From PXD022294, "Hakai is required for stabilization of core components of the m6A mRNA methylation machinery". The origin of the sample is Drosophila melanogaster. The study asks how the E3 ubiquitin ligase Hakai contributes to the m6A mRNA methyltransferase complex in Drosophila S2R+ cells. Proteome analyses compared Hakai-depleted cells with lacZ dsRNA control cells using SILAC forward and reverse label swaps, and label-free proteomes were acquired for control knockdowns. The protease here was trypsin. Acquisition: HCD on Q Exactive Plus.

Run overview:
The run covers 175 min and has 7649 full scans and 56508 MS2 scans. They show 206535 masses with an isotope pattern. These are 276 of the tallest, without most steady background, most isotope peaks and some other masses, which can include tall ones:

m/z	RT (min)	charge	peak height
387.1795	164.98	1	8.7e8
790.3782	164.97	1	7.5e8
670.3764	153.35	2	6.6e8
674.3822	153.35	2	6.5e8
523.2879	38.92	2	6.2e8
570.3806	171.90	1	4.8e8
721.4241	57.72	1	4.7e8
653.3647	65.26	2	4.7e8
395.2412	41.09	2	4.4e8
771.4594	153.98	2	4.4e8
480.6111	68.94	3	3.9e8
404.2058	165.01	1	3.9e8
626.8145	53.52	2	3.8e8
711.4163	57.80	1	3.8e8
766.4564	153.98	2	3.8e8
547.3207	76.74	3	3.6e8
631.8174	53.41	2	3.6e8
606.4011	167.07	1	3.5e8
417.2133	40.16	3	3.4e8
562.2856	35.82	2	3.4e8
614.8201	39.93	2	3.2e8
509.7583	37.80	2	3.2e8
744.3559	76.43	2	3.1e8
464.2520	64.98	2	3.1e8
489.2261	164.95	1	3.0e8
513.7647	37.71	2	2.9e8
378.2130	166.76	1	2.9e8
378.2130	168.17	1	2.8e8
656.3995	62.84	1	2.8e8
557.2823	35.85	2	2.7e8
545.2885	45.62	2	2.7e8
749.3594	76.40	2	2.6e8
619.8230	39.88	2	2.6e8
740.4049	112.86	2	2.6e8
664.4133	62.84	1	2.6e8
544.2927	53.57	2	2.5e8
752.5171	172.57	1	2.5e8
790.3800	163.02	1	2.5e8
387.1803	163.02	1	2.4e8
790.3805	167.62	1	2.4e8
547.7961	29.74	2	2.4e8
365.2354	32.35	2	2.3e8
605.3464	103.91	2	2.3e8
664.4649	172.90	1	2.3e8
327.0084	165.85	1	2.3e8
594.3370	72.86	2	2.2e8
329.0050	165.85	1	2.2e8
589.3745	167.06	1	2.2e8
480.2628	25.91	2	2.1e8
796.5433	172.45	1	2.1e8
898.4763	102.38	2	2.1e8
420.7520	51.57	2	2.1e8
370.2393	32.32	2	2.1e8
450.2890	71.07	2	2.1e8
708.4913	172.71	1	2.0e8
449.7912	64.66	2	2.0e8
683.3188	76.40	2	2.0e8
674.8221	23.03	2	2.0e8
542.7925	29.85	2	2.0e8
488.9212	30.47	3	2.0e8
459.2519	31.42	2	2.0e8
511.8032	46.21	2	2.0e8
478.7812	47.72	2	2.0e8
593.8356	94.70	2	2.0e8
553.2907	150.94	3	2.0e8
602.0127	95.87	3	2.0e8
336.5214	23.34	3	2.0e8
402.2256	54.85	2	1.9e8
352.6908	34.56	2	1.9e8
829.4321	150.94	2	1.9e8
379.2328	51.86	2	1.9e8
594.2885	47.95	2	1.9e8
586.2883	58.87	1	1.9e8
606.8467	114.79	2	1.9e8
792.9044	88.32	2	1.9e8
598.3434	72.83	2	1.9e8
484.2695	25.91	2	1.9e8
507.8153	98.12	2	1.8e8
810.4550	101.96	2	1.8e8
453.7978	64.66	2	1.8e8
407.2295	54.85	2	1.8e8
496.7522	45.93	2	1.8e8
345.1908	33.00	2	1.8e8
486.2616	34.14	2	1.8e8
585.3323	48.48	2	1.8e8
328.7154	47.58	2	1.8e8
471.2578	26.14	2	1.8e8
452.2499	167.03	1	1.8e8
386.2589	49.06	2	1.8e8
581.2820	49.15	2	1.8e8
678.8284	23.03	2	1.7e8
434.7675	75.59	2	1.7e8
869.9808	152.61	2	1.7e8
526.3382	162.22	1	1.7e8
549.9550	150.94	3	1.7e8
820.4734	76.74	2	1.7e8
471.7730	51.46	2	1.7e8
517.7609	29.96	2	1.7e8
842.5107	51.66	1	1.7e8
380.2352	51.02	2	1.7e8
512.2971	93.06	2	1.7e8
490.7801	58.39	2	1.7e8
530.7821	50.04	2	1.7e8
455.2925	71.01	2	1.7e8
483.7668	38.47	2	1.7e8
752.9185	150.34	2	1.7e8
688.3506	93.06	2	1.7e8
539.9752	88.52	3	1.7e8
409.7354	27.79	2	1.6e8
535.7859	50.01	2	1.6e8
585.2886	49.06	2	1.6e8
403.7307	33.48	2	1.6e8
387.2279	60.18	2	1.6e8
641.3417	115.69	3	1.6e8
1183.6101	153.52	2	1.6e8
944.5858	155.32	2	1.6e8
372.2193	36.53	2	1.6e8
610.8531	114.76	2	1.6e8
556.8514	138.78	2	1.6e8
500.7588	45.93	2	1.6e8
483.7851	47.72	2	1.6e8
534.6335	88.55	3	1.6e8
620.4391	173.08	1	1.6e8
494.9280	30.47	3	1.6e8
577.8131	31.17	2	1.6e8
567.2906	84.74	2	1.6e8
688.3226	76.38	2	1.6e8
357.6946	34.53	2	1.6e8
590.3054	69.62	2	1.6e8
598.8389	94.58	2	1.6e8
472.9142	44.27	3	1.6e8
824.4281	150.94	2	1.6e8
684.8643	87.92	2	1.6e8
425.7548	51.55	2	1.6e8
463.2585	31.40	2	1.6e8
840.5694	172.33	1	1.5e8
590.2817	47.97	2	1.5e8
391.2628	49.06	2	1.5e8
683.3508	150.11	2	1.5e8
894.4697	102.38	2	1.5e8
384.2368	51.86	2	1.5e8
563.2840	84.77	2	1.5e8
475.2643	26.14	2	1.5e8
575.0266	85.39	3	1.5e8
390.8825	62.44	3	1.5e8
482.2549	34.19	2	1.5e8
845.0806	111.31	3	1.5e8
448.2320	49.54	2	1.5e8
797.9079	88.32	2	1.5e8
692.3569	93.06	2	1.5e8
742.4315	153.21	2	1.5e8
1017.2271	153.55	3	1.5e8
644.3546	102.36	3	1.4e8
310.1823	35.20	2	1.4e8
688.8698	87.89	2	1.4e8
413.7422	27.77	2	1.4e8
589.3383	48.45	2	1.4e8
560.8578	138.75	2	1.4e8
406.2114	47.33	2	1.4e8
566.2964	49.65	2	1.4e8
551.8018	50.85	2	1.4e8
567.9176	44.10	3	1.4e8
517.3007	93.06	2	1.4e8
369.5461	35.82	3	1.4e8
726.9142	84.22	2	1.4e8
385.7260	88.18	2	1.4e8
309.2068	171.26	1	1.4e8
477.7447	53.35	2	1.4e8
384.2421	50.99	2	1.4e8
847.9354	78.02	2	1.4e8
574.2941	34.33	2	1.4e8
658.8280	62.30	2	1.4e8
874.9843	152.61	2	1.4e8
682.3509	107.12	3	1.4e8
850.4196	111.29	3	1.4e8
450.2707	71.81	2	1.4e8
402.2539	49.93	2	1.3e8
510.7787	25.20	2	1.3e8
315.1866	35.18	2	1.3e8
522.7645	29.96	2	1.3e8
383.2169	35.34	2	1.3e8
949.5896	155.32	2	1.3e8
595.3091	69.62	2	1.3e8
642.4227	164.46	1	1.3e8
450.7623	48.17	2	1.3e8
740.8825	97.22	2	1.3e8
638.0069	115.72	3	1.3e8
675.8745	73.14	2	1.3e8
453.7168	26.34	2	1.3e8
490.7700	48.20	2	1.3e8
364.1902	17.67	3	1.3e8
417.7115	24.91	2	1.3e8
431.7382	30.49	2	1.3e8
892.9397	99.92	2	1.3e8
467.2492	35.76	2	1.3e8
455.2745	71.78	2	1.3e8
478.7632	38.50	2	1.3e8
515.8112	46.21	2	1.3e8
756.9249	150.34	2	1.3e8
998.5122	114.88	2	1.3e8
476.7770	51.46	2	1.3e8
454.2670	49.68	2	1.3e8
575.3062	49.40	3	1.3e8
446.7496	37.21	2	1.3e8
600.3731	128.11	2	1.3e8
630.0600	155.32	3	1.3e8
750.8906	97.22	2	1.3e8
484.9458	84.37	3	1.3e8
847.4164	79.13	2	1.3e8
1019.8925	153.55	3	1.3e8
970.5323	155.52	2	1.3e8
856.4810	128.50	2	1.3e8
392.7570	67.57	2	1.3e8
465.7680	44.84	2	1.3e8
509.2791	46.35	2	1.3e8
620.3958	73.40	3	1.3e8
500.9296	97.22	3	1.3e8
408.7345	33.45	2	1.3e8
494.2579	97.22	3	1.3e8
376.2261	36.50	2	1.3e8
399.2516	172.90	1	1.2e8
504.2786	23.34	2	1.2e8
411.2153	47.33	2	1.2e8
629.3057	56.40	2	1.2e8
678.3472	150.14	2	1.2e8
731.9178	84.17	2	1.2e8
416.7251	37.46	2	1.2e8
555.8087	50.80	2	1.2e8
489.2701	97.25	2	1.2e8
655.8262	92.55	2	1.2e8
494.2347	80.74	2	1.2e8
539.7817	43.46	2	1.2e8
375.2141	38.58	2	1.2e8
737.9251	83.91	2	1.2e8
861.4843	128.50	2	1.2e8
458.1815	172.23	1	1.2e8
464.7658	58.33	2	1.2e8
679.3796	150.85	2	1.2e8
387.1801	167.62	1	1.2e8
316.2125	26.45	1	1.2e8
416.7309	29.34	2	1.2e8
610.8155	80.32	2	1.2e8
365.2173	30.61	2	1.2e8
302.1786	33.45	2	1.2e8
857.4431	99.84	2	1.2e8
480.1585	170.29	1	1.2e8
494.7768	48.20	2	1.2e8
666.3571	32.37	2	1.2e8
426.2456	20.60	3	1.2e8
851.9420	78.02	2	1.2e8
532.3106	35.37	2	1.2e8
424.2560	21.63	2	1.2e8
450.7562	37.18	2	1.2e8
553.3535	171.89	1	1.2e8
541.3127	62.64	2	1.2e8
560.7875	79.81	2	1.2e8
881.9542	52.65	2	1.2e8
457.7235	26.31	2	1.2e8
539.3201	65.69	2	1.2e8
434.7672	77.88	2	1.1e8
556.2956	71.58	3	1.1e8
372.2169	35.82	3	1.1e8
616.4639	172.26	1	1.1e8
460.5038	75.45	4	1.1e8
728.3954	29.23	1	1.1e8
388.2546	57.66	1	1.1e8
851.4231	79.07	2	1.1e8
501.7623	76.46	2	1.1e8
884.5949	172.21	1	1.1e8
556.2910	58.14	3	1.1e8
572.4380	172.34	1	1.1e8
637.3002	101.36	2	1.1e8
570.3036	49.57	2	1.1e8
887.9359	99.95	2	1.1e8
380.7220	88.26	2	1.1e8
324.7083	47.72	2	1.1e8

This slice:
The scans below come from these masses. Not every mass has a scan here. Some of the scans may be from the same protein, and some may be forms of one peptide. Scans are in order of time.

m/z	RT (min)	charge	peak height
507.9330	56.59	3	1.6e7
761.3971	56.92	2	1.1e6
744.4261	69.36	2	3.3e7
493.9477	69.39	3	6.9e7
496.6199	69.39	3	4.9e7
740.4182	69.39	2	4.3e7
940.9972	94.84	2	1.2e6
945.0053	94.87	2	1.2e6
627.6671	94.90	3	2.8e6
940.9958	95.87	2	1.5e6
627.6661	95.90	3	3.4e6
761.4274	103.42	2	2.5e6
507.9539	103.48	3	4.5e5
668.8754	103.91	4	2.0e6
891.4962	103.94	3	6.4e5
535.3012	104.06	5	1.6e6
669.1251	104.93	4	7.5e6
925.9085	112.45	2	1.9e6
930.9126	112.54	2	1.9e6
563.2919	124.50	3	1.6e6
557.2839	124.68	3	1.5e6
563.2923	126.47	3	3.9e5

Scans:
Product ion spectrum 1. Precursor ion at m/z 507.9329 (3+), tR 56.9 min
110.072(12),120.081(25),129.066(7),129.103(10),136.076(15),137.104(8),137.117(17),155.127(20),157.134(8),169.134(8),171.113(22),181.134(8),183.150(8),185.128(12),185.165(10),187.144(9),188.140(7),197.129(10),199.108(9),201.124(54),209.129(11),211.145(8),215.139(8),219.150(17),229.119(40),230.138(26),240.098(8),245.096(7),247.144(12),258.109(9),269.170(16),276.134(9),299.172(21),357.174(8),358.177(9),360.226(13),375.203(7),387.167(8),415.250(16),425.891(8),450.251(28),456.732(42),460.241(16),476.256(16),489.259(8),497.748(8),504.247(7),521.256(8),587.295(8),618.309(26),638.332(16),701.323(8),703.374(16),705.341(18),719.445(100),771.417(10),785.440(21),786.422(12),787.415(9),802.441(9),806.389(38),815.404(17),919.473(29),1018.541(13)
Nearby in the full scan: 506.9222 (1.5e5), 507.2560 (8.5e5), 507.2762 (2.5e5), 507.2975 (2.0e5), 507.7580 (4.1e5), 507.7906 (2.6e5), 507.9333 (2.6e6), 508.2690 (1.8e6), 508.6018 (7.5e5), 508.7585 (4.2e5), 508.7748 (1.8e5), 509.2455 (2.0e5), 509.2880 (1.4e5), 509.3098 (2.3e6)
Peptide: VEQFVLTSPHDNK[Label:13C(6)15N(2)]
Estimated confidence: high
Source protein: serine--tRNA ligase (SerRS, Q9VQL1)
Fragment annotation:
201.124,a2
229.119,b2
806.389,y7
919.473,y8
618.309,y5
120.081,imm F
155.127,y1
705.341,y6
137.117,y1-H2O
638.332,y11-H2O^2+
269.170,y2
460.241,y8^2+
1018.541,y9
360.226,internal-FVL
110.072,imm H
357.174,b3
521.256,y4
504.247,b4
375.203,internal-QFV

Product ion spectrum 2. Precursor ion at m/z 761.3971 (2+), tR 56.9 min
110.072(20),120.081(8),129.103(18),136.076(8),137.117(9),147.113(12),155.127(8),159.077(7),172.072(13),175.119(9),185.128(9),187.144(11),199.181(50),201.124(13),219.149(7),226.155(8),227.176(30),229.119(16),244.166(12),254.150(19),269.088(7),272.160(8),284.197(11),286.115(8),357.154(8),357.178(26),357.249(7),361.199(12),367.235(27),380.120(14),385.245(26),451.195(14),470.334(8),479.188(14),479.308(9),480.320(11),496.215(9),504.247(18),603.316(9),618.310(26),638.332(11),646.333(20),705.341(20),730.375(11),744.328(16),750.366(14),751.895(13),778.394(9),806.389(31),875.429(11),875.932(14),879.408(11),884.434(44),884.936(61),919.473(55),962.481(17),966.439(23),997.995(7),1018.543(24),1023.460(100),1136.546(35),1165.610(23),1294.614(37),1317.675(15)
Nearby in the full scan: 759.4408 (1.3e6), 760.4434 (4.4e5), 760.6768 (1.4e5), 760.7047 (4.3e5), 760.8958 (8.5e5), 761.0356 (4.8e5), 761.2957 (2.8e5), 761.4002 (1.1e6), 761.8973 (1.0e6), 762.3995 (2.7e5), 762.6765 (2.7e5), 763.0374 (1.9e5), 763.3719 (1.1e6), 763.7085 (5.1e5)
Same neutral mass as scan 1, in a different charge state and at about the same time. Shared peaks include that scan's b3, b4, y1, y5, y6, y7, y8 and y9.
Peptide: VEQFVLTSPHDNK[Label:13C(6)15N(2)]
Estimated confidence: high
Source protein: serine--tRNA ligase (SerRS, Q9VQL1)
Fragment annotation:
919.473,y8
806.389,y7
357.178,b3
618.310,y5
1018.543,y9
1165.610,y10
705.341,y6
110.072,imm H
504.247,b4
229.119,b2
201.124,a2
638.332,y11-H2O^2+
603.316,b5
137.117,y1-H2O
155.127,y1
120.081,imm F
Probably co-isolated: LLGTIGSESETNTAK (2+, m/z 760.89): y1 147.113, b2 227.176, b3 284.197, b4 385.245, y7 750.366, y8 879.408, y9 966.439, y10 1023.460, y11 1136.546, y13 1294.614

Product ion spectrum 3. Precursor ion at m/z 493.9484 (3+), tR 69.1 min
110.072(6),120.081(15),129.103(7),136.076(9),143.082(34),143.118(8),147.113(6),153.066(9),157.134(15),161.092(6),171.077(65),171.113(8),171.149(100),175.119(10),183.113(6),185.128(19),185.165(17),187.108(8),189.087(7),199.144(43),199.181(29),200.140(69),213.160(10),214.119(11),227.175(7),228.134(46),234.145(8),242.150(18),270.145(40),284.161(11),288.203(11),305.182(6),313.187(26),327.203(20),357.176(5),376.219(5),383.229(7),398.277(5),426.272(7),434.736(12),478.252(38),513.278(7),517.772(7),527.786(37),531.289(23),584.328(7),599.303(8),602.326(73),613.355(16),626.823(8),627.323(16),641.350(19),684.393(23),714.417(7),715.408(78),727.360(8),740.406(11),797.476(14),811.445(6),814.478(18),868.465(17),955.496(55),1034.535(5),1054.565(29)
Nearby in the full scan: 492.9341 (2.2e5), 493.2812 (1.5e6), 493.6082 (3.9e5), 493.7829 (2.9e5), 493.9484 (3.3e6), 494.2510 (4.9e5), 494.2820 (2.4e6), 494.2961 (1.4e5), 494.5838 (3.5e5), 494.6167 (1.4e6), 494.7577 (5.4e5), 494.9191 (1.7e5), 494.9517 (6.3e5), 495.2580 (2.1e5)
Peptide: VVNIVSGALNHAASK
Estimated confidence: high
Source protein: serine--tRNA ligase (SerRS, Q9VQL1)
Fragment annotation:
171.149,a2
955.496,y10
199.144,b2
478.252,y10^2+
527.786,y11^2+
1054.565,y11
313.187,b3
327.203,internal-VNI
641.350,y13^2+
242.150,internal-GAL
868.465,y9
627.323,y6
434.736,y9^2+
740.406,y7
234.145,y2
584.328,y12^2+
426.272,b4
513.278,y5
129.103,y1-H2O
147.113,y1
110.072,imm H
305.182,y3
811.445,y8
376.219,y4
398.277,a4

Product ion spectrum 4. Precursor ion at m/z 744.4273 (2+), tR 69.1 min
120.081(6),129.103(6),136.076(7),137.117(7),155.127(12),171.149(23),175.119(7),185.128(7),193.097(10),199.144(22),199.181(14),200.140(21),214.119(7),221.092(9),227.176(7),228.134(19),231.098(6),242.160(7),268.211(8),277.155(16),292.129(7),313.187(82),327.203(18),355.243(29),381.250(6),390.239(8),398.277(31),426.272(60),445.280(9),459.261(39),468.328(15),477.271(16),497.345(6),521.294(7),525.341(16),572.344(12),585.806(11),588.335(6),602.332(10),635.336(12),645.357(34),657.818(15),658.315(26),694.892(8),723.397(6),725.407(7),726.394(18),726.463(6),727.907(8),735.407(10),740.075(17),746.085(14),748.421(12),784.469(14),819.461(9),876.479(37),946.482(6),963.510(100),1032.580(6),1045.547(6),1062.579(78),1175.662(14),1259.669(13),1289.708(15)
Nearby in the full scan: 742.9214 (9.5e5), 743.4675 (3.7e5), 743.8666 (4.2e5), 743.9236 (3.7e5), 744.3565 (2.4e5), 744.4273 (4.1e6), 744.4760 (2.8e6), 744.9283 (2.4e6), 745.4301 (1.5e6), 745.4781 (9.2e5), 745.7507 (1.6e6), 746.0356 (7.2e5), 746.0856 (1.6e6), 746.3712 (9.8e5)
Against scan 3, the neutral mass is about 8.02 Da heavier. The peaks in common include scan 3's b2, b3 and b4. Moved by the same mass: that scan's y1 to 155.127, y2 to 242.160, y5 to 521.294, y6 to 635.336, y7 to 748.421.
Peptide: VVNIVSGALNHAASK[Label:13C(6)15N(2)]
Estimated confidence: high
Source protein: serine--tRNA ligase (SerRS, Q9VQL1)
Fragment annotation:
963.510,y10
313.187,b3
1062.579,y11
426.272,b4
876.479,y9
645.357,y13^2+
398.277,a4
171.149,a2
199.144,b2
200.140,internal-NI-CO
228.134,internal-NI
327.203,internal-VNI
525.341,b5
1289.708,y13
1175.662,b12
155.127,y1
748.421,y7
635.336,y6
819.461,y8
694.892,y14^2+
185.128,internal-AL
214.119,internal-VN
242.160,y2
137.117,y1-H2O
521.294,y5
588.335,b12^2+
946.482,y10-NH3
497.345,a5
1045.547,y11-NH3

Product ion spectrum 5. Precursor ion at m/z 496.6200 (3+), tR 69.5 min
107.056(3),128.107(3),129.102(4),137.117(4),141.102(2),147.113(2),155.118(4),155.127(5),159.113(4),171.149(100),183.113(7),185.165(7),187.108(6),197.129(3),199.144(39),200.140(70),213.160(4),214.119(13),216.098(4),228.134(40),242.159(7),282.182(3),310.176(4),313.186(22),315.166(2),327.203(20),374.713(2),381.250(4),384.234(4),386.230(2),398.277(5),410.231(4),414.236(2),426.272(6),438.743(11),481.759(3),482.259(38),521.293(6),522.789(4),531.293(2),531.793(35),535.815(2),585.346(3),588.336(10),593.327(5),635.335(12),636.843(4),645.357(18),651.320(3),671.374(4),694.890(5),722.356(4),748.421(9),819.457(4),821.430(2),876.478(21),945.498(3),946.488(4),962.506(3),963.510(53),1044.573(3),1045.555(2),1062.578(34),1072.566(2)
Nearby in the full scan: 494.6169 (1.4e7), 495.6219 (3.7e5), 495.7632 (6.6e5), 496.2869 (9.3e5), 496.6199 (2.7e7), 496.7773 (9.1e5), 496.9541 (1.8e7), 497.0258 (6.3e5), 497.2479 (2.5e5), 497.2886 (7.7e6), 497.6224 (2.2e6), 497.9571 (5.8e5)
The same neutral mass as scan 4, at another charge and at about the same time. Shared peaks include scan 4's y6, y7, y8, y9, y10, y11, y13^2+ and y14^2+.
Peptide: VVNIVSGALNHAASK[Label:13C(6)15N(2)]
Estimated confidence: high
Source protein: serine--tRNA ligase (SerRS, Q9VQL1)
Fragment annotation:
171.149,a2
200.140,internal-NI-CO
963.510,y10
228.134,internal-NI
199.144,b2
482.259,y10^2+
531.793,y11^2+
1062.578,y11
313.186,b3
876.478,y9
327.203,internal-VNI
645.357,y13^2+
214.119,internal-VN
635.335,y6
438.743,y9^2+
588.336,b12^2+
748.421,y7
242.159,y2
185.165,internal-IV-CO
521.293,y5
426.272,b4
187.108,internal-VS
694.890,y14^2+
398.277,a4
155.127,y1
159.113,internal-VS-CO
137.117,y1-H2O
213.160,internal-IV
410.231,y8^2+
819.457,y8
384.234,y4
522.789,y11-H2O^2+
216.098,internal-SGA
946.488,y10-NH3
636.843,y13-NH3^2+
1044.573,y11-H2O
945.498,y10-H2O
374.713,y7^2+
1045.555,y11-NH3
315.166,internal-VSGA
414.236,internal-NIVS

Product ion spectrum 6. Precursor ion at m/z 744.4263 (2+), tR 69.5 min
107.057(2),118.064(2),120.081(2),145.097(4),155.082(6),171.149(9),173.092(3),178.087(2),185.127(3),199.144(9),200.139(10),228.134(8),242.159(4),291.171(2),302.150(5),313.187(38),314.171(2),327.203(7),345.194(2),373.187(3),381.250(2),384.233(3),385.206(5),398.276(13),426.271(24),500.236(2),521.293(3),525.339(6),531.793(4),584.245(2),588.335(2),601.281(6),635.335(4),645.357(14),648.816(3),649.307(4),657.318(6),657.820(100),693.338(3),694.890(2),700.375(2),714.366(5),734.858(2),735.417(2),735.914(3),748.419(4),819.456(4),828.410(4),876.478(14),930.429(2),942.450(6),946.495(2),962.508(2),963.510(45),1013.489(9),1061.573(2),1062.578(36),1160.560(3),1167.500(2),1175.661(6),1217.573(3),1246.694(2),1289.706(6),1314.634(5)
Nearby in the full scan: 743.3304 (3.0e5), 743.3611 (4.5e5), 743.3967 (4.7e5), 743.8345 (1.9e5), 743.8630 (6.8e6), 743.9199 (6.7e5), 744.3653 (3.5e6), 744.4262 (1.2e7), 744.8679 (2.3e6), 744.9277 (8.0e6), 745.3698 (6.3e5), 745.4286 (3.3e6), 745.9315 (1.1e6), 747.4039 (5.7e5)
Same neutral mass as scan 5, in a different charge state and at about the same time. Recurring here: that scan's y7, y8, y9, y10, y11, y11^2+, y13^2+ and y14^2+.
Peptide: VVNIVSGALNHAASK[Label:13C(6)15N(2)]
Estimated confidence: high
Source protein: serine--tRNA ligase (SerRS, Q9VQL1)
Fragment annotation:
963.510,y10
313.187,b3
1062.578,y11
426.271,b4
876.478,y9
645.357,y13^2+
398.276,a4
200.139,internal-NI-CO
171.149,a2
199.144,b2
228.134,internal-NI
327.203,internal-VNI
1175.661,b12
1289.706,y13
525.339,b5
748.419,y7
242.159,y2
531.793,y11^2+
819.456,y8
635.335,y6
735.914,parent-NH3^2+
185.127,internal-AL
521.293,y5
384.233,y4
1246.694,b13
694.890,y14^2+
735.417,parent-H2O^2+
588.335,b12^2+

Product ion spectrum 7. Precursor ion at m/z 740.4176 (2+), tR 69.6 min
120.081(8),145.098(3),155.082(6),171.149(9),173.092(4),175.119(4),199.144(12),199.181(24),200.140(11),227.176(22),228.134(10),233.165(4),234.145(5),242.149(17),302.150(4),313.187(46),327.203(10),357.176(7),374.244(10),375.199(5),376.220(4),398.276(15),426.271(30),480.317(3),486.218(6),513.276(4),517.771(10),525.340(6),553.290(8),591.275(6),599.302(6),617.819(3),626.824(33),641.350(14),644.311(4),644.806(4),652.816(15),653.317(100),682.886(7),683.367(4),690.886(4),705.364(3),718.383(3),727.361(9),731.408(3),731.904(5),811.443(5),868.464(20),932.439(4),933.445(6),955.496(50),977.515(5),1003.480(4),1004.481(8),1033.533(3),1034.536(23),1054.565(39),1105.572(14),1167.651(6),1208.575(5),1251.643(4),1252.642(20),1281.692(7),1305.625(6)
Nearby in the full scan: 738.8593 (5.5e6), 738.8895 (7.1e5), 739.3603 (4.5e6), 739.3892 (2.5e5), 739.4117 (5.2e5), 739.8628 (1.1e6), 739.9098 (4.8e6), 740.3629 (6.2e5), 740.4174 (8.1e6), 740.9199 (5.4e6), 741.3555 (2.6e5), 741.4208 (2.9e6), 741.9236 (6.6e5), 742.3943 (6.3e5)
The same neutral mass as scan 3, at another charge. The peaks in common include that scan's y2, y4, y5, y8, y9, y10, y11 and y13^2+.
Peptide: VVNIVSGALNHAASK
Estimated confidence: high
Source protein: serine--tRNA ligase (SerRS, Q9VQL1)
Fragment annotation:
955.496,y10
313.187,b3
1054.565,y11
426.271,b4
868.464,y9
242.149,internal-GAL
398.276,a4
641.350,y13^2+
199.144,b2
327.203,internal-VNI
171.149,a2
1281.692,y13
1167.651,y12
525.340,b5
731.904,parent-NH3^2+
234.145,y2
811.443,y8
376.220,y4
690.886,y14^2+
513.276,y5
731.408,parent-H2O^2+

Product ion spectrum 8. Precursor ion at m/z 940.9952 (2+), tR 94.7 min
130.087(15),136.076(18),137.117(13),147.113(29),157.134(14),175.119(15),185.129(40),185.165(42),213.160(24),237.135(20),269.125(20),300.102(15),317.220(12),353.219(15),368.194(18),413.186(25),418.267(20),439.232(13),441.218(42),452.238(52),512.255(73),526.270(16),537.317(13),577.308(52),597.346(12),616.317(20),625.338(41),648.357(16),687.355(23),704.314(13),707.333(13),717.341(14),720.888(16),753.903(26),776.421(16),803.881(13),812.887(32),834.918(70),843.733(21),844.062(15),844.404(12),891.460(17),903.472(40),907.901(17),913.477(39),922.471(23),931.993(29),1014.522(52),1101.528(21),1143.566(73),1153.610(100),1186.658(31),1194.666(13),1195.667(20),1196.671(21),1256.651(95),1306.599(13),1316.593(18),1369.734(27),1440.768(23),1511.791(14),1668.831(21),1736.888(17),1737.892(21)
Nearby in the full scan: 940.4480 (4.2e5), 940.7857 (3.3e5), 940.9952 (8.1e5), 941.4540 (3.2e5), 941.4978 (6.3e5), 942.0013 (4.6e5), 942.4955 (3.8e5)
Peptide: VIC[Nethylmaleimide]AILETHQTETGIK
Estimated confidence: high
Source protein: serine--tRNA ligase (SerRS, Q9VQL1)
Fragment annotation:
1256.651,y11
1143.566,y10
512.255,b4
834.918,y14^2+
1014.522,y9
185.165,a2
441.218,b3
625.338,b5
185.129,internal-AI
913.477,y8
147.113,y1
931.993,parent-H2O^2+
1369.734,y12
413.186,internal-IC[Nethylmaleimide]A
213.160,b2
1440.768,y13
1668.831,y14
418.267,y4
891.460,y15^2+
648.357,y6
776.421,y7
526.270,internal-IC[Nethylmaleimide]AI
720.888,y13^2+
130.087,y1-NH3
300.102,internal-C[Nethylmaleimide]A
157.134,internal-AI-CO
317.220,y3
597.346,a5

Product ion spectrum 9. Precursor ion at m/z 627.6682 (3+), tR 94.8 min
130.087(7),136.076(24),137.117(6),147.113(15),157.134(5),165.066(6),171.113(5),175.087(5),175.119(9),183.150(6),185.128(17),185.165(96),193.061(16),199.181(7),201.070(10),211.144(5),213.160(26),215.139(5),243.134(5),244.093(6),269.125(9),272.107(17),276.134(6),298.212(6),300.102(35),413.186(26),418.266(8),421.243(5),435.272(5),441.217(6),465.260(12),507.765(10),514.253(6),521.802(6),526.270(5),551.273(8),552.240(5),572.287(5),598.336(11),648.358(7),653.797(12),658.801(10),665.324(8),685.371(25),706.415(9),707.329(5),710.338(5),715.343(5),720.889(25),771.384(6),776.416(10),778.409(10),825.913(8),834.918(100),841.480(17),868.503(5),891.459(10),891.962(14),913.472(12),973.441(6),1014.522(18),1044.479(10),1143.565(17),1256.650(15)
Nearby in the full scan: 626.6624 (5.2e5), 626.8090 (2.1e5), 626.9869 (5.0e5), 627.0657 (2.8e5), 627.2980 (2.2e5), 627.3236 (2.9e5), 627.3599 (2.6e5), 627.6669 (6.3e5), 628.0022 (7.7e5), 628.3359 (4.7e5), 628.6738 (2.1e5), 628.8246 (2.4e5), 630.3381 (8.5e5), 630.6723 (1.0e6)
Same neutral mass as scan 8, in a different charge state and at about the same time. Shared peaks include scan 8's y7, y8, y9, y10, y11, y13^2+, y14^2+ and y15^2+.
Peptide: VIC[Nethylmaleimide]AILETHQTETGIK
Estimated confidence: high
Source protein: serine--tRNA ligase (SerRS, Q9VQL1)
Fragment annotation:
834.918,y14^2+
185.165,a2
300.102,internal-C[Nethylmaleimide]A
413.186,internal-IC[Nethylmaleimide]A
213.160,b2
720.889,y13^2+
685.371,y12^2+
1014.522,y9
185.128,internal-AI
272.107,internal-C[Nethylmaleimide]A-CO
1143.565,y10
147.113,y1
1256.650,y11
891.962,y15^2+ M+1
913.472,y8
891.459,y15^2+
507.765,y9^2+
776.416,y7
418.266,y4
825.913,y14-H2O^2+
130.087,y1-NH3
648.358,y6
441.217,b3
298.212,internal-AIL
572.287,y10^2+
157.134,internal-AI-CO
215.139,internal-LE-CO
243.134,internal-LE
526.270,internal-IC[Nethylmaleimide]AI
171.113,internal-GI

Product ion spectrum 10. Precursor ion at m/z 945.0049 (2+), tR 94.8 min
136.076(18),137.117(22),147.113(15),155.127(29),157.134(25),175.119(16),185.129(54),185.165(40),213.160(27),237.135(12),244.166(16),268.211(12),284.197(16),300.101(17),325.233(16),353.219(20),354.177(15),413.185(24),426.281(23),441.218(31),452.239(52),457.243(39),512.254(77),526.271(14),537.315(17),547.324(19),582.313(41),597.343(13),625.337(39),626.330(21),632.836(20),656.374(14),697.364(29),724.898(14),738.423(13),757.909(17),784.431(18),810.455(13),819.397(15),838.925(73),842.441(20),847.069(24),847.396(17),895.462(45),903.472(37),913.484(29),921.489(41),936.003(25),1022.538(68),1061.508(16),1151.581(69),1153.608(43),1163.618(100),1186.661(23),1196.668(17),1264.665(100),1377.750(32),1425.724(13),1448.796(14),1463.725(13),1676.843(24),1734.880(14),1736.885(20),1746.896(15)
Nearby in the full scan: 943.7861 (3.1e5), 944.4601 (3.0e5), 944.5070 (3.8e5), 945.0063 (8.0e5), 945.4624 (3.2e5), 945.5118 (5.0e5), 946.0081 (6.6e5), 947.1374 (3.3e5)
Relative to scan 9, this peptide measures about 8.01 Da heavier. Shared peaks include that scan's b2 and b3. Moved by the same mass: that scan's y1 to 155.127, y4 to 426.281, y6 to 656.374, y7 to 784.431, y8 to 921.489.
Peptide: VIC[Nethylmaleimide]AILETHQTETGIK[Label:13C(6)15N(2)]
Estimated confidence: high
Source protein: serine--tRNA ligase (SerRS, Q9VQL1)
Fragment annotation:
1264.665,y11
512.254,b4
838.925,y14^2+
1151.581,y10
1022.538,y9
185.129,internal-AI
452.239,y8-H2O^2+
895.462,y15^2+
921.489,y8
185.165,a2
625.337,b5
903.472,y8-H2O
1377.750,y12
441.218,b3
155.127,y1
213.160,b2
936.003,parent-H2O^2+
157.134,internal-AI-CO
1676.843,y14
413.185,internal-IC[Nethylmaleimide]A
426.281,y4
137.117,y1-H2O
632.836,y11^2+
784.431,y7
300.101,internal-C[Nethylmaleimide]A
537.315,y5-H2O
325.233,y3
724.898,y13^2+
1448.796,y13
656.374,y6
526.271,internal-IC[Nethylmaleimide]AI
1734.880,b15
1463.725,b12
597.343,a5
738.423,b6
268.211,y2

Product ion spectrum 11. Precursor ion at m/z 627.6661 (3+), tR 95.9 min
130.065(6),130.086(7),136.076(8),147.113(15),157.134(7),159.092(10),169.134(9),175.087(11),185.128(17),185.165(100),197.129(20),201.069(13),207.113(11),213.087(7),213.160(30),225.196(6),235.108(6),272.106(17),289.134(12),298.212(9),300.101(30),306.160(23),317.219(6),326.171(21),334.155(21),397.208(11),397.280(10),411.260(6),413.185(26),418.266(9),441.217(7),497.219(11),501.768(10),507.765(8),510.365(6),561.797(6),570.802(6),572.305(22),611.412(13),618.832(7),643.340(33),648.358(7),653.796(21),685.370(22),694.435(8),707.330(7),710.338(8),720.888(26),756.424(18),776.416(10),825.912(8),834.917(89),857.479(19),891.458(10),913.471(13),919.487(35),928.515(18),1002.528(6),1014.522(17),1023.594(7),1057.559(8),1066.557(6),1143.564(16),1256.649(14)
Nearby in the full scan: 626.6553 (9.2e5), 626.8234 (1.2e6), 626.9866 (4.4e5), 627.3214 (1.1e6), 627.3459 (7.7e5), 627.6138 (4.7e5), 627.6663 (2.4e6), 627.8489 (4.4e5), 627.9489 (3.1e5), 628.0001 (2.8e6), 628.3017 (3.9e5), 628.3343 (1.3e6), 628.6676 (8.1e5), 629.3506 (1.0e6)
Same neutral mass as scan 8, in a different charge state. The peaks in common include that scan's y7, y8, y9, y10, y11, y13^2+, y14^2+ and y15^2+.
Peptide: VIC[Nethylmaleimide]AILETHQTETGIK
Estimated confidence: high
Source protein: serine--tRNA ligase (SerRS, Q9VQL1)
Fragment annotation:
185.165,a2
834.917,y14^2+
213.160,b2
300.101,internal-C[Nethylmaleimide]A
720.888,y13^2+
413.185,internal-IC[Nethylmaleimide]A
685.370,y12^2+
185.128,internal-AI
1014.522,y9
272.106,internal-C[Nethylmaleimide]A-CO
1143.564,y10
147.113,y1
1256.649,y11
913.471,y8
891.458,y15^2+
776.416,y7
298.212,internal-AIL
418.266,y4
507.765,y9^2+
825.912,y14-H2O^2+
130.086,y1-NH3
648.358,y6
157.134,internal-AI-CO
441.217,b3
317.219,y3

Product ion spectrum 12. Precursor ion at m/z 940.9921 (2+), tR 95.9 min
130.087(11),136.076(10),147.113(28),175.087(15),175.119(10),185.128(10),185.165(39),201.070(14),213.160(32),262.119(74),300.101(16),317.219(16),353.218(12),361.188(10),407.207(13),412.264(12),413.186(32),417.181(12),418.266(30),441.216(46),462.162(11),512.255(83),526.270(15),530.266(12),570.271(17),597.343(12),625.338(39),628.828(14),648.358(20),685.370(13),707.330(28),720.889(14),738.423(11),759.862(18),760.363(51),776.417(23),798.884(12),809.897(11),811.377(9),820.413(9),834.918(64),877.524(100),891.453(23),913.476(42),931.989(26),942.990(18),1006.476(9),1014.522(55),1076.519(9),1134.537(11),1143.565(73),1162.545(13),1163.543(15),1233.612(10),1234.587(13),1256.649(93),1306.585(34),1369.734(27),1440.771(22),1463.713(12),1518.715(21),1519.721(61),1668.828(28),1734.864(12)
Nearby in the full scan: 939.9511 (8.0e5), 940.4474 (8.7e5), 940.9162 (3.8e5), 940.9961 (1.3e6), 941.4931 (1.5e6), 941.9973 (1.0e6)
Same precursor as scan 8. Recurring here: scan 8's y10, y11, y12, y13, y13^2+, y14, y14^2+ and y15^2+.
Peptide: VIC[Nethylmaleimide]AILETHQTETGIK
Estimated confidence: high
Source protein: serine--tRNA ligase (SerRS, Q9VQL1)
Fragment annotation:
1256.649,y11
512.255,b4
1143.565,y10
834.918,y14^2+
1014.522,y9
441.216,b3
913.476,y8
625.338,b5
185.165,a2
213.160,b2
413.186,internal-IC[Nethylmaleimide]A
418.266,y4
147.113,y1
1668.828,y14
1369.734,y12
931.989,parent-H2O^2+
891.453,y15^2+
776.417,y7
1440.771,y13
648.358,y6
300.101,internal-C[Nethylmaleimide]A
317.219,y3
526.270,internal-IC[Nethylmaleimide]AI
628.828,y11^2+
720.889,y13^2+
685.370,y12^2+
1463.713,b12
597.343,a5
1734.864,b15
738.423,b6
130.087,y1-NH3
185.128,internal-AI

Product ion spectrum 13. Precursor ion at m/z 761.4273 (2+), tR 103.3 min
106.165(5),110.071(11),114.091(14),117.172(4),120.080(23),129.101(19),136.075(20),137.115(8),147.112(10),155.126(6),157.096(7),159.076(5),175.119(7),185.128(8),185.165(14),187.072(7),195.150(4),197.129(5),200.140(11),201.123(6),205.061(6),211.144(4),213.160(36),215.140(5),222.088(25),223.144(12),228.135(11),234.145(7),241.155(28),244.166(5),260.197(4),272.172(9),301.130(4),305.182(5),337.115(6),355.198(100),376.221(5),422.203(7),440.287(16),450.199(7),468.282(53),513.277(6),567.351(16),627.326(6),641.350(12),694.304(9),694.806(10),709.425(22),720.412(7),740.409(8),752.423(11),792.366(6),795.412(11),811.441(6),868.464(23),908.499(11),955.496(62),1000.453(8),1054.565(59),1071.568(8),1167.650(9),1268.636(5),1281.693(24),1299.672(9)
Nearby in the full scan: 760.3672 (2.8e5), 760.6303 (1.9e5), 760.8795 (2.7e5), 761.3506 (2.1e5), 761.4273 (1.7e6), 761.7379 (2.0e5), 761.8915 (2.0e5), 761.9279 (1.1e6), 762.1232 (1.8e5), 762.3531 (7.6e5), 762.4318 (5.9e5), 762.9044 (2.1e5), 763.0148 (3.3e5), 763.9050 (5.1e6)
Compared with scan 3, this peptide measures about 42.02 Da heavier. Shared peaks include scan 3's y5, y6, y7, y8, y9, y10, y11 and y13^2+. Shifted by that mass: that scan's b2 to 241.155, b3 to 355.198, b4 to 468.282.
Peptide: [Acetyl]-VVNIVSGALNHAASK
Estimated confidence: fairly high
Source protein: serine--tRNA ligase (SerRS, Q9VQL1)
Fragment annotation:
355.198,b3
955.496,y10
1054.565,y11
468.282,b4
213.160,a2
241.155,b2
1281.693,y13
868.464,y9
129.101,y1-H2O
440.287,a4
567.351,b5
114.091,a1
641.350,y13^2+
223.144,b2-H2O
200.140,internal-NI-CO
228.135,internal-NI
110.071,imm H
752.423,parent-H2O^2+
147.112,y1
1167.650,y12
740.409,y7
185.128,internal-AL
234.145,y2
811.441,y8
627.326,y6
513.277,y5
159.076,internal-AS
305.182,y3
376.221,y4

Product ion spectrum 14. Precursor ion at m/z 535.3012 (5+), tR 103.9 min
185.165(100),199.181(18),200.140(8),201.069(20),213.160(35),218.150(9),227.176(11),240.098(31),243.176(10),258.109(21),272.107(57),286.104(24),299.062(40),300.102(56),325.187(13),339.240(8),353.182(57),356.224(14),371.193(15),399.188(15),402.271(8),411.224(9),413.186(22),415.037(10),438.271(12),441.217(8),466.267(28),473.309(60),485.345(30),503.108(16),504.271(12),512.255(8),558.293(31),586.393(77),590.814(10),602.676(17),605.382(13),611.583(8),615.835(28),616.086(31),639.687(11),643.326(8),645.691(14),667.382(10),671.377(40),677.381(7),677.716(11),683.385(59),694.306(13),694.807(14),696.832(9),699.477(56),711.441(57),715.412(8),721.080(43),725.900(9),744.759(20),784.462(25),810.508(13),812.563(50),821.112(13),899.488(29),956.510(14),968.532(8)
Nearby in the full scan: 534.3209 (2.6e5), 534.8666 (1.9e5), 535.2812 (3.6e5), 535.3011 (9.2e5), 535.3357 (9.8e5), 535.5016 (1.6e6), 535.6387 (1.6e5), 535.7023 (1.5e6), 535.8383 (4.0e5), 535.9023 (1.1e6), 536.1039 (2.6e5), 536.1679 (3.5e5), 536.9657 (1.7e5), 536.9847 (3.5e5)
Relative to scan 8, this peptide measures about 791.49 Da heavier. Recurring here: that scan's b2, b3 and b4.
Peptide: VIC[Nethylmaleimide]AILETHQTETGIKVPEPLKK
Estimated confidence: high
Source protein: serine--tRNA ligase (SerRS, Q9VQL1)
Fragment annotation:
185.165,a2
683.385,y18^3+
711.441,y6
721.080,y19^3+
213.160,b2
485.345,y4
784.462,y14^2+
413.186,internal-IC[Nethylmaleimide]A
744.759,y20^3+
602.676,y16^3+
356.224,y6^2+
645.691,y17^3+
810.508,y7
605.382,y11^2+
243.176,y4^2+
441.217,b3
339.240,internal-PLK
512.255,b4
Probably co-isolated: EQLLIAAIAK (2+, m/z 535.34): y2 218.150, b2 258.109, b3 371.193, y4 402.271, y5 473.309, y6 586.393, y7 699.477, y8 812.563

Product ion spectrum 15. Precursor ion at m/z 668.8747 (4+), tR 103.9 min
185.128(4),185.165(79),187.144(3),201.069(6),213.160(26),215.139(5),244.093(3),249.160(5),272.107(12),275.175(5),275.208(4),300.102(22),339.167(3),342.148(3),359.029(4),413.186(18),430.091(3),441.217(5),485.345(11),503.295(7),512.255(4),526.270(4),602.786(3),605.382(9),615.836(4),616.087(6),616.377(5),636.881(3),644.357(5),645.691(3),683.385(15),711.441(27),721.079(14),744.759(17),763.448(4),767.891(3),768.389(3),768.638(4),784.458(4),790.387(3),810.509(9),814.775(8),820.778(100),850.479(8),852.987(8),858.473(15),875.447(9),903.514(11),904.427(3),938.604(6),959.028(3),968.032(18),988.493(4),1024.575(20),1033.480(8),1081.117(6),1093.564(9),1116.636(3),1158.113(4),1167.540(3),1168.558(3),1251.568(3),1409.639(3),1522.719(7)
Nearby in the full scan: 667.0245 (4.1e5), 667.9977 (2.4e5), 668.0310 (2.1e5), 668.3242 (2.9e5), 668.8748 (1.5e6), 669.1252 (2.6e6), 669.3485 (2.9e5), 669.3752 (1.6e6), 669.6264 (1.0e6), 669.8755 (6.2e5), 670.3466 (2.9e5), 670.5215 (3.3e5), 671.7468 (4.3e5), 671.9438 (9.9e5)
Same neutral mass as scan 14, at another charge and at about the same time. Shared peaks include scan 14's y6, y7, y11^2+, y14^2+, y17^3+, y18^3+, y19^3+ and y20^3+.
Peptide: VIC[Nethylmaleimide]AILETHQTETGIKVPEPLKK
Estimated confidence: high
Source protein: serine--tRNA ligase (SerRS, Q9VQL1)
Fragment annotation:
820.778,y21^3+
185.165,a2
711.441,y6
213.160,b2
300.102,internal-C[Nethylmaleimide]A
1024.575,y18^2+
413.186,internal-IC[Nethylmaleimide]A
968.032,y17^2+
744.759,y20^3+
683.385,y18^3+
858.473,y22^3+
721.079,y19^3+
272.107,internal-C[Nethylmaleimide]A-CO
903.514,y16^2+
485.345,y4
810.509,y7
605.382,y11^2+
852.987,y15^2+
1081.117,y19^2+
938.604,y8
616.087,y21^4+ M+1
441.217,b3
526.270,internal-IC[Nethylmaleimide]AI
512.255,b4
185.128,internal-AI
615.836,y21^4+
275.208,y2
784.458,y14^2+
959.028,y17-H2O^2+
342.148,internal-IC[Nethylmaleimide]
645.691,y17^3+
1116.636,y20^2+

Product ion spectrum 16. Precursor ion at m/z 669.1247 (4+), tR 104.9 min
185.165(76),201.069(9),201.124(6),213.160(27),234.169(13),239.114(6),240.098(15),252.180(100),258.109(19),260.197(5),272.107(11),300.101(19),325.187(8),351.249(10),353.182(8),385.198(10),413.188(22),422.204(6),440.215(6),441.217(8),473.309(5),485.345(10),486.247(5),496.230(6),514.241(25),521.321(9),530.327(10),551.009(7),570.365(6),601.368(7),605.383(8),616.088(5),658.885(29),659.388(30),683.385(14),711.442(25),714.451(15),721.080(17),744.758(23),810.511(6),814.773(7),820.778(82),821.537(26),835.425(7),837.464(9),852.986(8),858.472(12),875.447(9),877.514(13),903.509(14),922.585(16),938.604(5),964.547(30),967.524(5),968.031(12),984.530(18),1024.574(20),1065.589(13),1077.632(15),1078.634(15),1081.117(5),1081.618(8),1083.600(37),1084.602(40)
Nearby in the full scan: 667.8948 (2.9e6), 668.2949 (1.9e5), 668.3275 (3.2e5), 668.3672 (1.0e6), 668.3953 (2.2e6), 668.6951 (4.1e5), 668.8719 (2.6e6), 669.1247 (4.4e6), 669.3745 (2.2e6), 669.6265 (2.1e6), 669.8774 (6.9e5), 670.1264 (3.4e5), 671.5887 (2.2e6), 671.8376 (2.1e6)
Peptide: VIC[Nethylmaleimide]AILETHQTETGIKVPEPLKK with an M+1 precursor
Estimated confidence: high
Source protein: serine--tRNA ligase (SerRS, Q9VQL1)
Fragment annotation:
820.778,y21^3+
185.165,a2
213.160,b2
711.442,y6
744.758,y20^3+
413.188,internal-IC[Nethylmaleimide]A
1024.574,y18^2+
721.080,y19^3+
683.385,y18^3+
903.509,y16^2+
968.031,y17^2+
858.472,y22^3+
485.345,y4
441.217,b3
852.986,y15^2+
605.383,y11^2+
1081.618,y19^2+ M+1
810.511,y7
938.604,y8
1081.117,y19^2+

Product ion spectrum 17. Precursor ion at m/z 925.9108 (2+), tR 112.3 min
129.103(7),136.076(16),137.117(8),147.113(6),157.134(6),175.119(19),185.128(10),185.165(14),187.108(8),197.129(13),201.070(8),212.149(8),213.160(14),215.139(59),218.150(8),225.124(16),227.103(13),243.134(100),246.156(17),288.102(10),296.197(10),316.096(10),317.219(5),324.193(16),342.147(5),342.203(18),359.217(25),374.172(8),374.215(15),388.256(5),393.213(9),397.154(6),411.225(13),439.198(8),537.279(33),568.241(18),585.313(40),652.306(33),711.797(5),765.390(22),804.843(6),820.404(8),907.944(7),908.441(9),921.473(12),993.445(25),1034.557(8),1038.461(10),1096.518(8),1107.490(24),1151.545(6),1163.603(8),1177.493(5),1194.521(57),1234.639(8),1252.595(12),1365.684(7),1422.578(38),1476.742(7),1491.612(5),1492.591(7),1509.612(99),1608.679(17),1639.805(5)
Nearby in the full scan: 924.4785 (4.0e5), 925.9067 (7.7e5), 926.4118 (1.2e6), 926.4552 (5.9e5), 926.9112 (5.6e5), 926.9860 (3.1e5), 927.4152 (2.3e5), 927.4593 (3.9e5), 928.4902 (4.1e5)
Peptide: ELVSC[Nethylmaleimide]SNC[Nethylmaleimide]LDYQAR
Estimated confidence: high
Source protein: serine--tRNA ligase (SerRS, Q9VQL1)
Fragment annotation:
243.134,b2
1509.612,y11
215.139,a2
1194.521,y9
1422.578,y10
537.279,y4
652.306,y5
993.445,y7
1107.490,y8
765.390,y6
175.119,y1
342.203,b3
1608.679,y12
246.156,y2
225.124,b2-H2O
136.076,imm Y
324.193,b3-H2O
374.215,y3
213.160,internal-LV
185.165,internal-LV-CO
411.225,b4-H2O
316.096,internal-SC[Nethylmaleimide]
288.102,internal-SC[Nethylmaleimide]-CO
187.108,internal-VS
1492.591,y11-NH3
804.843,y12^2+
1177.493,y9-NH3
342.147,internal-C[Nethylmaleimide]L
1491.612,y11-H2O
711.797,y10^2+

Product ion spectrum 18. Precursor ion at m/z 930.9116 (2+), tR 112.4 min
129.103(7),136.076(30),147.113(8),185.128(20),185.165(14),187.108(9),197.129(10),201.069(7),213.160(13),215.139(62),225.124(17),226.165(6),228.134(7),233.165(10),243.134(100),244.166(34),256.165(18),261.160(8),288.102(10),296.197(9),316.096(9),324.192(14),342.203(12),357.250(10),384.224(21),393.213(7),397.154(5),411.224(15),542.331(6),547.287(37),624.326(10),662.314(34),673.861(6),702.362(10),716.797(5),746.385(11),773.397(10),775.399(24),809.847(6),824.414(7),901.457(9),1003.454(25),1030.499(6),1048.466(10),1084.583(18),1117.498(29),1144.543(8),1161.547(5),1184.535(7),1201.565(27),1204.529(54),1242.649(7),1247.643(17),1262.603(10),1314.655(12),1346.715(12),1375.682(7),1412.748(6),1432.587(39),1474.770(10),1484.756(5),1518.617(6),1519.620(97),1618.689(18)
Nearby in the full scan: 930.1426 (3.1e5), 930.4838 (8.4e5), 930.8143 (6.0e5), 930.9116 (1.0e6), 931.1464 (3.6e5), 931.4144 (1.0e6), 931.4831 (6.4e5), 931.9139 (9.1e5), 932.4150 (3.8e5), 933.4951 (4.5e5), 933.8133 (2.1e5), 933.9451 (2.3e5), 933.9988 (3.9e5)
Relative to scan 17, the neutral mass is about 10.00 Da heavier. Shared peaks include scan 17's b2 and b3. Shifted by that mass: scan 17's y2 to 256.165, y3 to 384.224, y4 to 547.287, y5 to 662.314, y6 to 775.399.
Peptide: ELVSC[Nethylmaleimide]SNC[Nethylmaleimide]LDYQAR[Label:13C(6)15N(4)]
Estimated confidence: high
Source protein: serine--tRNA ligase (SerRS, Q9VQL1)
Fragment annotation:
243.134,b2
1519.620,y11
215.139,a2
1204.529,y9
1432.587,y10
547.287,y4
662.314,y5
136.076,imm Y
1117.498,y8
1003.454,y7
775.399,y6
384.224,y3
185.128,y1
256.165,y2
1618.689,y12
225.124,b2-H2O
411.224,b4-H2O
324.192,b3-H2O
185.165,internal-LV-CO
213.160,internal-LV
342.203,b3
288.102,internal-SC[Nethylmaleimide]-CO
316.096,internal-SC[Nethylmaleimide]
187.108,internal-VS
809.847,y12^2+
716.797,y10^2+

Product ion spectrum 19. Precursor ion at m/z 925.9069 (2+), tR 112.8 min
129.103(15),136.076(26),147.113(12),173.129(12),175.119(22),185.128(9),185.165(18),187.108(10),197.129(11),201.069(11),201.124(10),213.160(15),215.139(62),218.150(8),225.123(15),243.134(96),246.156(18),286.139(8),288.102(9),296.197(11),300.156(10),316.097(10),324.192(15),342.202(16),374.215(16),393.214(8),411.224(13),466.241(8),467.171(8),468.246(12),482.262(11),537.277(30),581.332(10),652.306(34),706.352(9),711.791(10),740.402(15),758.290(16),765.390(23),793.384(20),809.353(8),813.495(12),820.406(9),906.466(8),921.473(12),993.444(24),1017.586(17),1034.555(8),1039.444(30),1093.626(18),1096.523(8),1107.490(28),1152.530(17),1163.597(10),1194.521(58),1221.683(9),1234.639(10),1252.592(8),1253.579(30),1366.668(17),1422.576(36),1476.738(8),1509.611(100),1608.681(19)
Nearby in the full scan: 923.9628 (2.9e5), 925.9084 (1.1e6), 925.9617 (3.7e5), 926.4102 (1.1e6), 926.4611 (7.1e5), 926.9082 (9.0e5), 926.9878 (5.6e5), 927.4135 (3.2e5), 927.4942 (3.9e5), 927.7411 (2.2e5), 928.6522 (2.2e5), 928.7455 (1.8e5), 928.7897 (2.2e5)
The same precursor as scan 17 and at about the same time. Recurring here: that scan's y6, y7, y8, y9, y10, y10^2+, y11 and y12.
Peptide: ELVSC[Nethylmaleimide]SNC[Nethylmaleimide]LDYQAR
Estimated confidence: high
Source protein: serine--tRNA ligase (SerRS, Q9VQL1)
Fragment annotation:
1509.611,y11
243.134,b2
215.139,a2
1194.521,y9
1422.576,y10
652.306,y5
537.277,y4
1107.490,y8
136.076,imm Y
993.444,y7
765.390,y6
175.119,y1
1608.681,y12
246.156,y2
185.165,internal-LV-CO
342.202,b3
374.215,y3
324.192,b3-H2O
213.160,internal-LV
225.123,b2-H2O
411.224,b4-H2O
316.097,internal-SC[Nethylmaleimide]
711.791,y10^2+
187.108,internal-VS
288.102,internal-SC[Nethylmaleimide]-CO

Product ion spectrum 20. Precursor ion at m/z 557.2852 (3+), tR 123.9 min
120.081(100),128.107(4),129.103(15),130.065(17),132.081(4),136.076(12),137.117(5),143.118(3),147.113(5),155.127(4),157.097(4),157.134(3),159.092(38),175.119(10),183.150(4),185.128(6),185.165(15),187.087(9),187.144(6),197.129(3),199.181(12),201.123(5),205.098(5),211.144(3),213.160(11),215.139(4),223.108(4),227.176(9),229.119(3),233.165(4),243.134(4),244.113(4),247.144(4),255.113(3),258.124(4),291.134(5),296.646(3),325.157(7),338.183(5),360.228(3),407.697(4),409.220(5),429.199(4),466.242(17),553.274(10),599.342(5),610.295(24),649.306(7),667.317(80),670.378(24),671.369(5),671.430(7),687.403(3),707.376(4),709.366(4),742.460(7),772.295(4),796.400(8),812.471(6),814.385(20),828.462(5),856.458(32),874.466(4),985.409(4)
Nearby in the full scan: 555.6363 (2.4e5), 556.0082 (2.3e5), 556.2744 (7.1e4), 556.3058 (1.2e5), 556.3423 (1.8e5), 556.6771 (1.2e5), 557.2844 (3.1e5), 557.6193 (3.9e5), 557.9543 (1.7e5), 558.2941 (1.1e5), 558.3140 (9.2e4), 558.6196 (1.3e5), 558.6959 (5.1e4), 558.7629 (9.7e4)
Peptide: KLDLEAWFGGSGAYR
Estimated confidence: high
Source protein: serine--tRNA ligase (SerRS, Q9VQL1)
Fragment annotation:
120.081,imm F
667.317,y7
159.092,imm W
856.458,b7
610.295,y6
670.378,b6
814.385,y8
466.242,y4
136.076,imm Y
175.119,y1
553.274,y5
325.157,y7-H2O^2+
649.306,y7-H2O
201.123,internal-LD-CO
409.220,y3
828.462,a7
205.098,internal-FG
338.183,y2
599.342,b5
258.124,internal-AW
215.139,internal-LE-CO
429.199,internal-DLEA
243.134,internal-LE
407.697,y8^2+
296.646,y6-H2O^2+
229.119,internal-LD

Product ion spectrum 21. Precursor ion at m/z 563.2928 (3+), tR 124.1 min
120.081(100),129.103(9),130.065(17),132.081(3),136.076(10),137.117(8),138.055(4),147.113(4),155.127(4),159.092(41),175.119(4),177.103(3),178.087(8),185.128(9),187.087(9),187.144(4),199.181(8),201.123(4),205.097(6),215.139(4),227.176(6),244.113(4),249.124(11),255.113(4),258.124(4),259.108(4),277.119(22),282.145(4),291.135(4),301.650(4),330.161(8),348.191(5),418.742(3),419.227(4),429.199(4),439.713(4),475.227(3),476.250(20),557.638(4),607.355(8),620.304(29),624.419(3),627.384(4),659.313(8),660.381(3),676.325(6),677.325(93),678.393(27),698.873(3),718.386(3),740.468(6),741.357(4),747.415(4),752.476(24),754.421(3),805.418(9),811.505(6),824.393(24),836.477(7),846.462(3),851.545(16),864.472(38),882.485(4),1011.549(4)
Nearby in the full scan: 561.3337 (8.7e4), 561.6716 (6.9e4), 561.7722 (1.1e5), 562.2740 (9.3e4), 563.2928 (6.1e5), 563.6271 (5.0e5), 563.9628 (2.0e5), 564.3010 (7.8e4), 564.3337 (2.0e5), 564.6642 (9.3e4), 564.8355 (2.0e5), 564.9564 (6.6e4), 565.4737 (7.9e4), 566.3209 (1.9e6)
Peptide: K[Label:13C(6)15N(2)]LDLEAWFGGSGAYR[Label:13C(6)15N(4)]
Estimated confidence: high
Source protein: serine--tRNA ligase (SerRS, Q9VQL1)
Fragment annotation:
120.081,imm F
677.325,y7
159.092,imm W
864.472,b7
620.304,y6
678.393,b6
824.393,y8
476.250,y4
136.076,imm Y
185.128,y1
330.161,y7-H2O^2+
659.313,y7-H2O
607.355,b5
836.477,a7
205.097,internal-FG
348.191,y2
419.227,y3
258.124,internal-AW
282.145,y5^2+
301.650,y6-H2O^2+
429.199,internal-DLEA
1011.549,b8
846.462,b7-H2O
177.103,internal-FG-CO
660.381,b6-H2O

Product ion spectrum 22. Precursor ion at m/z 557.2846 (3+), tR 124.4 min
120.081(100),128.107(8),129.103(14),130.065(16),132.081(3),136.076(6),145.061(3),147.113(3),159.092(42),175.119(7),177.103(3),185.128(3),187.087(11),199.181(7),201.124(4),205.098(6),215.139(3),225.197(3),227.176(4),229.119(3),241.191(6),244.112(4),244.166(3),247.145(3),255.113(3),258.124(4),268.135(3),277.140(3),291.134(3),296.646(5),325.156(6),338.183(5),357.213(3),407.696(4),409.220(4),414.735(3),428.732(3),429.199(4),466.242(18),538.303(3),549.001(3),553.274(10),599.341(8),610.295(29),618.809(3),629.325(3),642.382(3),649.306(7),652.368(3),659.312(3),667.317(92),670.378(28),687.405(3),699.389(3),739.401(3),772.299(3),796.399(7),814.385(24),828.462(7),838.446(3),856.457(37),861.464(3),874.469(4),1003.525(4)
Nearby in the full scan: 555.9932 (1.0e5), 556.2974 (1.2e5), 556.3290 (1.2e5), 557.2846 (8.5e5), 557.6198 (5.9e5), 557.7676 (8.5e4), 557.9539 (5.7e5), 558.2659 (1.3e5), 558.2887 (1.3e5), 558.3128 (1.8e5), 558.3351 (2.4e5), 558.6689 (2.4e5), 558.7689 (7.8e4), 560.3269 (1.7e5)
Same precursor as scan 20 and at about the same time. Recurring here: scan 20's y2, y3, y4, y5, y6, y7, y8 and y8^2+.
Peptide: KLDLEAWFGGSGAYR
Estimated confidence: high
Source protein: serine--tRNA ligase (SerRS, Q9VQL1)
Fragment annotation:
120.081,imm F
667.317,y7
159.092,imm W
856.457,b7
610.295,y6
670.378,b6
814.385,y8
466.242,y4
553.274,y5
599.341,b5
828.462,a7
175.119,y1
649.306,y7-H2O
136.076,imm Y
205.098,internal-FG
325.156,y7-H2O^2+
296.646,y6-H2O^2+
338.183,y2
407.696,y8^2+
201.124,internal-LD-CO
258.124,internal-AW
1003.525,b8
429.199,internal-DLEA
409.220,y3
428.732,b7^2+
642.382,a6
268.135,y5-H2O^2+
177.103,internal-FG-CO
838.446,b7-H2O
277.140,y5^2+
145.061,internal-GS
652.368,b6-H2O
357.213,b3
229.119,internal-LD

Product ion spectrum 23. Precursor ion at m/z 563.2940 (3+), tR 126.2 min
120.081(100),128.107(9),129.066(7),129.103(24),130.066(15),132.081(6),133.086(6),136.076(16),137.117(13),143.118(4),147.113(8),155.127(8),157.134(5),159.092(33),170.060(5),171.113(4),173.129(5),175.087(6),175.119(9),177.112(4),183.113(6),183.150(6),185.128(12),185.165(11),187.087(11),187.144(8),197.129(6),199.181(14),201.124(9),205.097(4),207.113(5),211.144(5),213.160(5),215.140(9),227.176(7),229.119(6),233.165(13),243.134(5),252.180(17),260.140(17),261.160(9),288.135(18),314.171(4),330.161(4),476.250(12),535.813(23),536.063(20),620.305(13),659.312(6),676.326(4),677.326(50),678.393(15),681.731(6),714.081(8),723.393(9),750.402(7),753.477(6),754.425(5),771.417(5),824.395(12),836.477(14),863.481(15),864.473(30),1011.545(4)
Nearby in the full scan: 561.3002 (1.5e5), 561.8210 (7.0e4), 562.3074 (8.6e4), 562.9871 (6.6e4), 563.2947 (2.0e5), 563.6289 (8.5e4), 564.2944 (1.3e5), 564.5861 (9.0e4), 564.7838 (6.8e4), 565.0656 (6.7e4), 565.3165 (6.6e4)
The same precursor as scan 21, but 2 min later. Shared peaks include that scan's b6, b7, b8, y1, y4, y6, y7 and y8.
Peptide: K[Label:13C(6)15N(2)]LDLEAWFGGSGAYR[Label:13C(6)15N(4)]
Estimated confidence: medium
Source protein: serine--tRNA ligase (SerRS, Q9VQL1), if the peptide is right
Fragment annotation:
120.081,imm F
677.326,y7
159.092,imm W
864.473,b7
136.076,imm Y
678.393,b6
836.477,a7
620.305,y6
185.128,y1
824.395,y8
476.250,y4
201.124,internal-LD-CO
215.140,internal-LE-CO
129.066,internal-GA
659.312,y7-H2O
229.119,internal-LD
243.134,internal-LE
314.171,internal-LEA
205.097,internal-FG
1011.545,b8
330.161,y7-H2O^2+

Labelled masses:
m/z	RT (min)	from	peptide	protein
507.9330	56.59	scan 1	VEQFVLTSPHDNK[Label:13C(6)15N(2)]	SerRS
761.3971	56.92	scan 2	VEQFVLTSPHDNK[Label:13C(6)15N(2)]	SerRS
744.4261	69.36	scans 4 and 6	VVNIVSGALNHAASK[Label:13C(6)15N(2)]	SerRS
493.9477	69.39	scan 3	VVNIVSGALNHAASK	SerRS
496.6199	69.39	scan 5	VVNIVSGALNHAASK[Label:13C(6)15N(2)]	SerRS
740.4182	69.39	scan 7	VVNIVSGALNHAASK	SerRS
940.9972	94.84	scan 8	VIC[Nethylmaleimide]AILETHQTETGIK	SerRS
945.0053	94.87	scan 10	VIC[Nethylmaleimide]AILETHQTETGIK[Label:13C(6)15N(2)]	SerRS
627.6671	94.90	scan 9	VIC[Nethylmaleimide]AILETHQTETGIK	SerRS
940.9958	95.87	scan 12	VIC[Nethylmaleimide]AILETHQTETGIK	SerRS
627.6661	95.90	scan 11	VIC[Nethylmaleimide]AILETHQTETGIK	SerRS
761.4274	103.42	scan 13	[Acetyl]-VVNIVSGALNHAASK	SerRS
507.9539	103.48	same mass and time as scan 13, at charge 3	[Acetyl]-VVNIVSGALNHAASK	SerRS
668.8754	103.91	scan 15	VIC[Nethylmaleimide]AILETHQTETGIKVPEPLKK	SerRS
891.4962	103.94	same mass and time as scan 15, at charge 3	VIC[Nethylmaleimide]AILETHQTETGIKVPEPLKK	SerRS
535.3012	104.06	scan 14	VIC[Nethylmaleimide]AILETHQTETGIKVPEPLKK	SerRS
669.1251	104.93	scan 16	VIC[Nethylmaleimide]AILETHQTETGIKVPEPLKK with an M+1 precursor	SerRS
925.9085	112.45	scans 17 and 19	ELVSC[Nethylmaleimide]SNC[Nethylmaleimide]LDYQAR	SerRS
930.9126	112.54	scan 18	ELVSC[Nethylmaleimide]SNC[Nethylmaleimide]LDYQAR[Label:13C(6)15N(4)]	SerRS
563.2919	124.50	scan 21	K[Label:13C(6)15N(2)]LDLEAWFGGSGAYR[Label:13C(6)15N(4)]	SerRS
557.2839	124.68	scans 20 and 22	KLDLEAWFGGSGAYR	SerRS
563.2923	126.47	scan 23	K[Label:13C(6)15N(2)]LDLEAWFGGSGAYR[Label:13C(6)15N(4)] (uncertain)	SerRS, if the peptide is right

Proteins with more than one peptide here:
- Scans 1, 2, 3, 4, 5, 6, 7, 8, 9, 10, 11, 12, 13, 14, 15, 16, 17, 18, 19, 20, 21 and 22: 6 peptides of serine--tRNA ligase (SerRS, Q9VQL1). These scans cover residues 325-337, 362-405 and 437-459 of its 501 residues. Scan 23 may belong here too.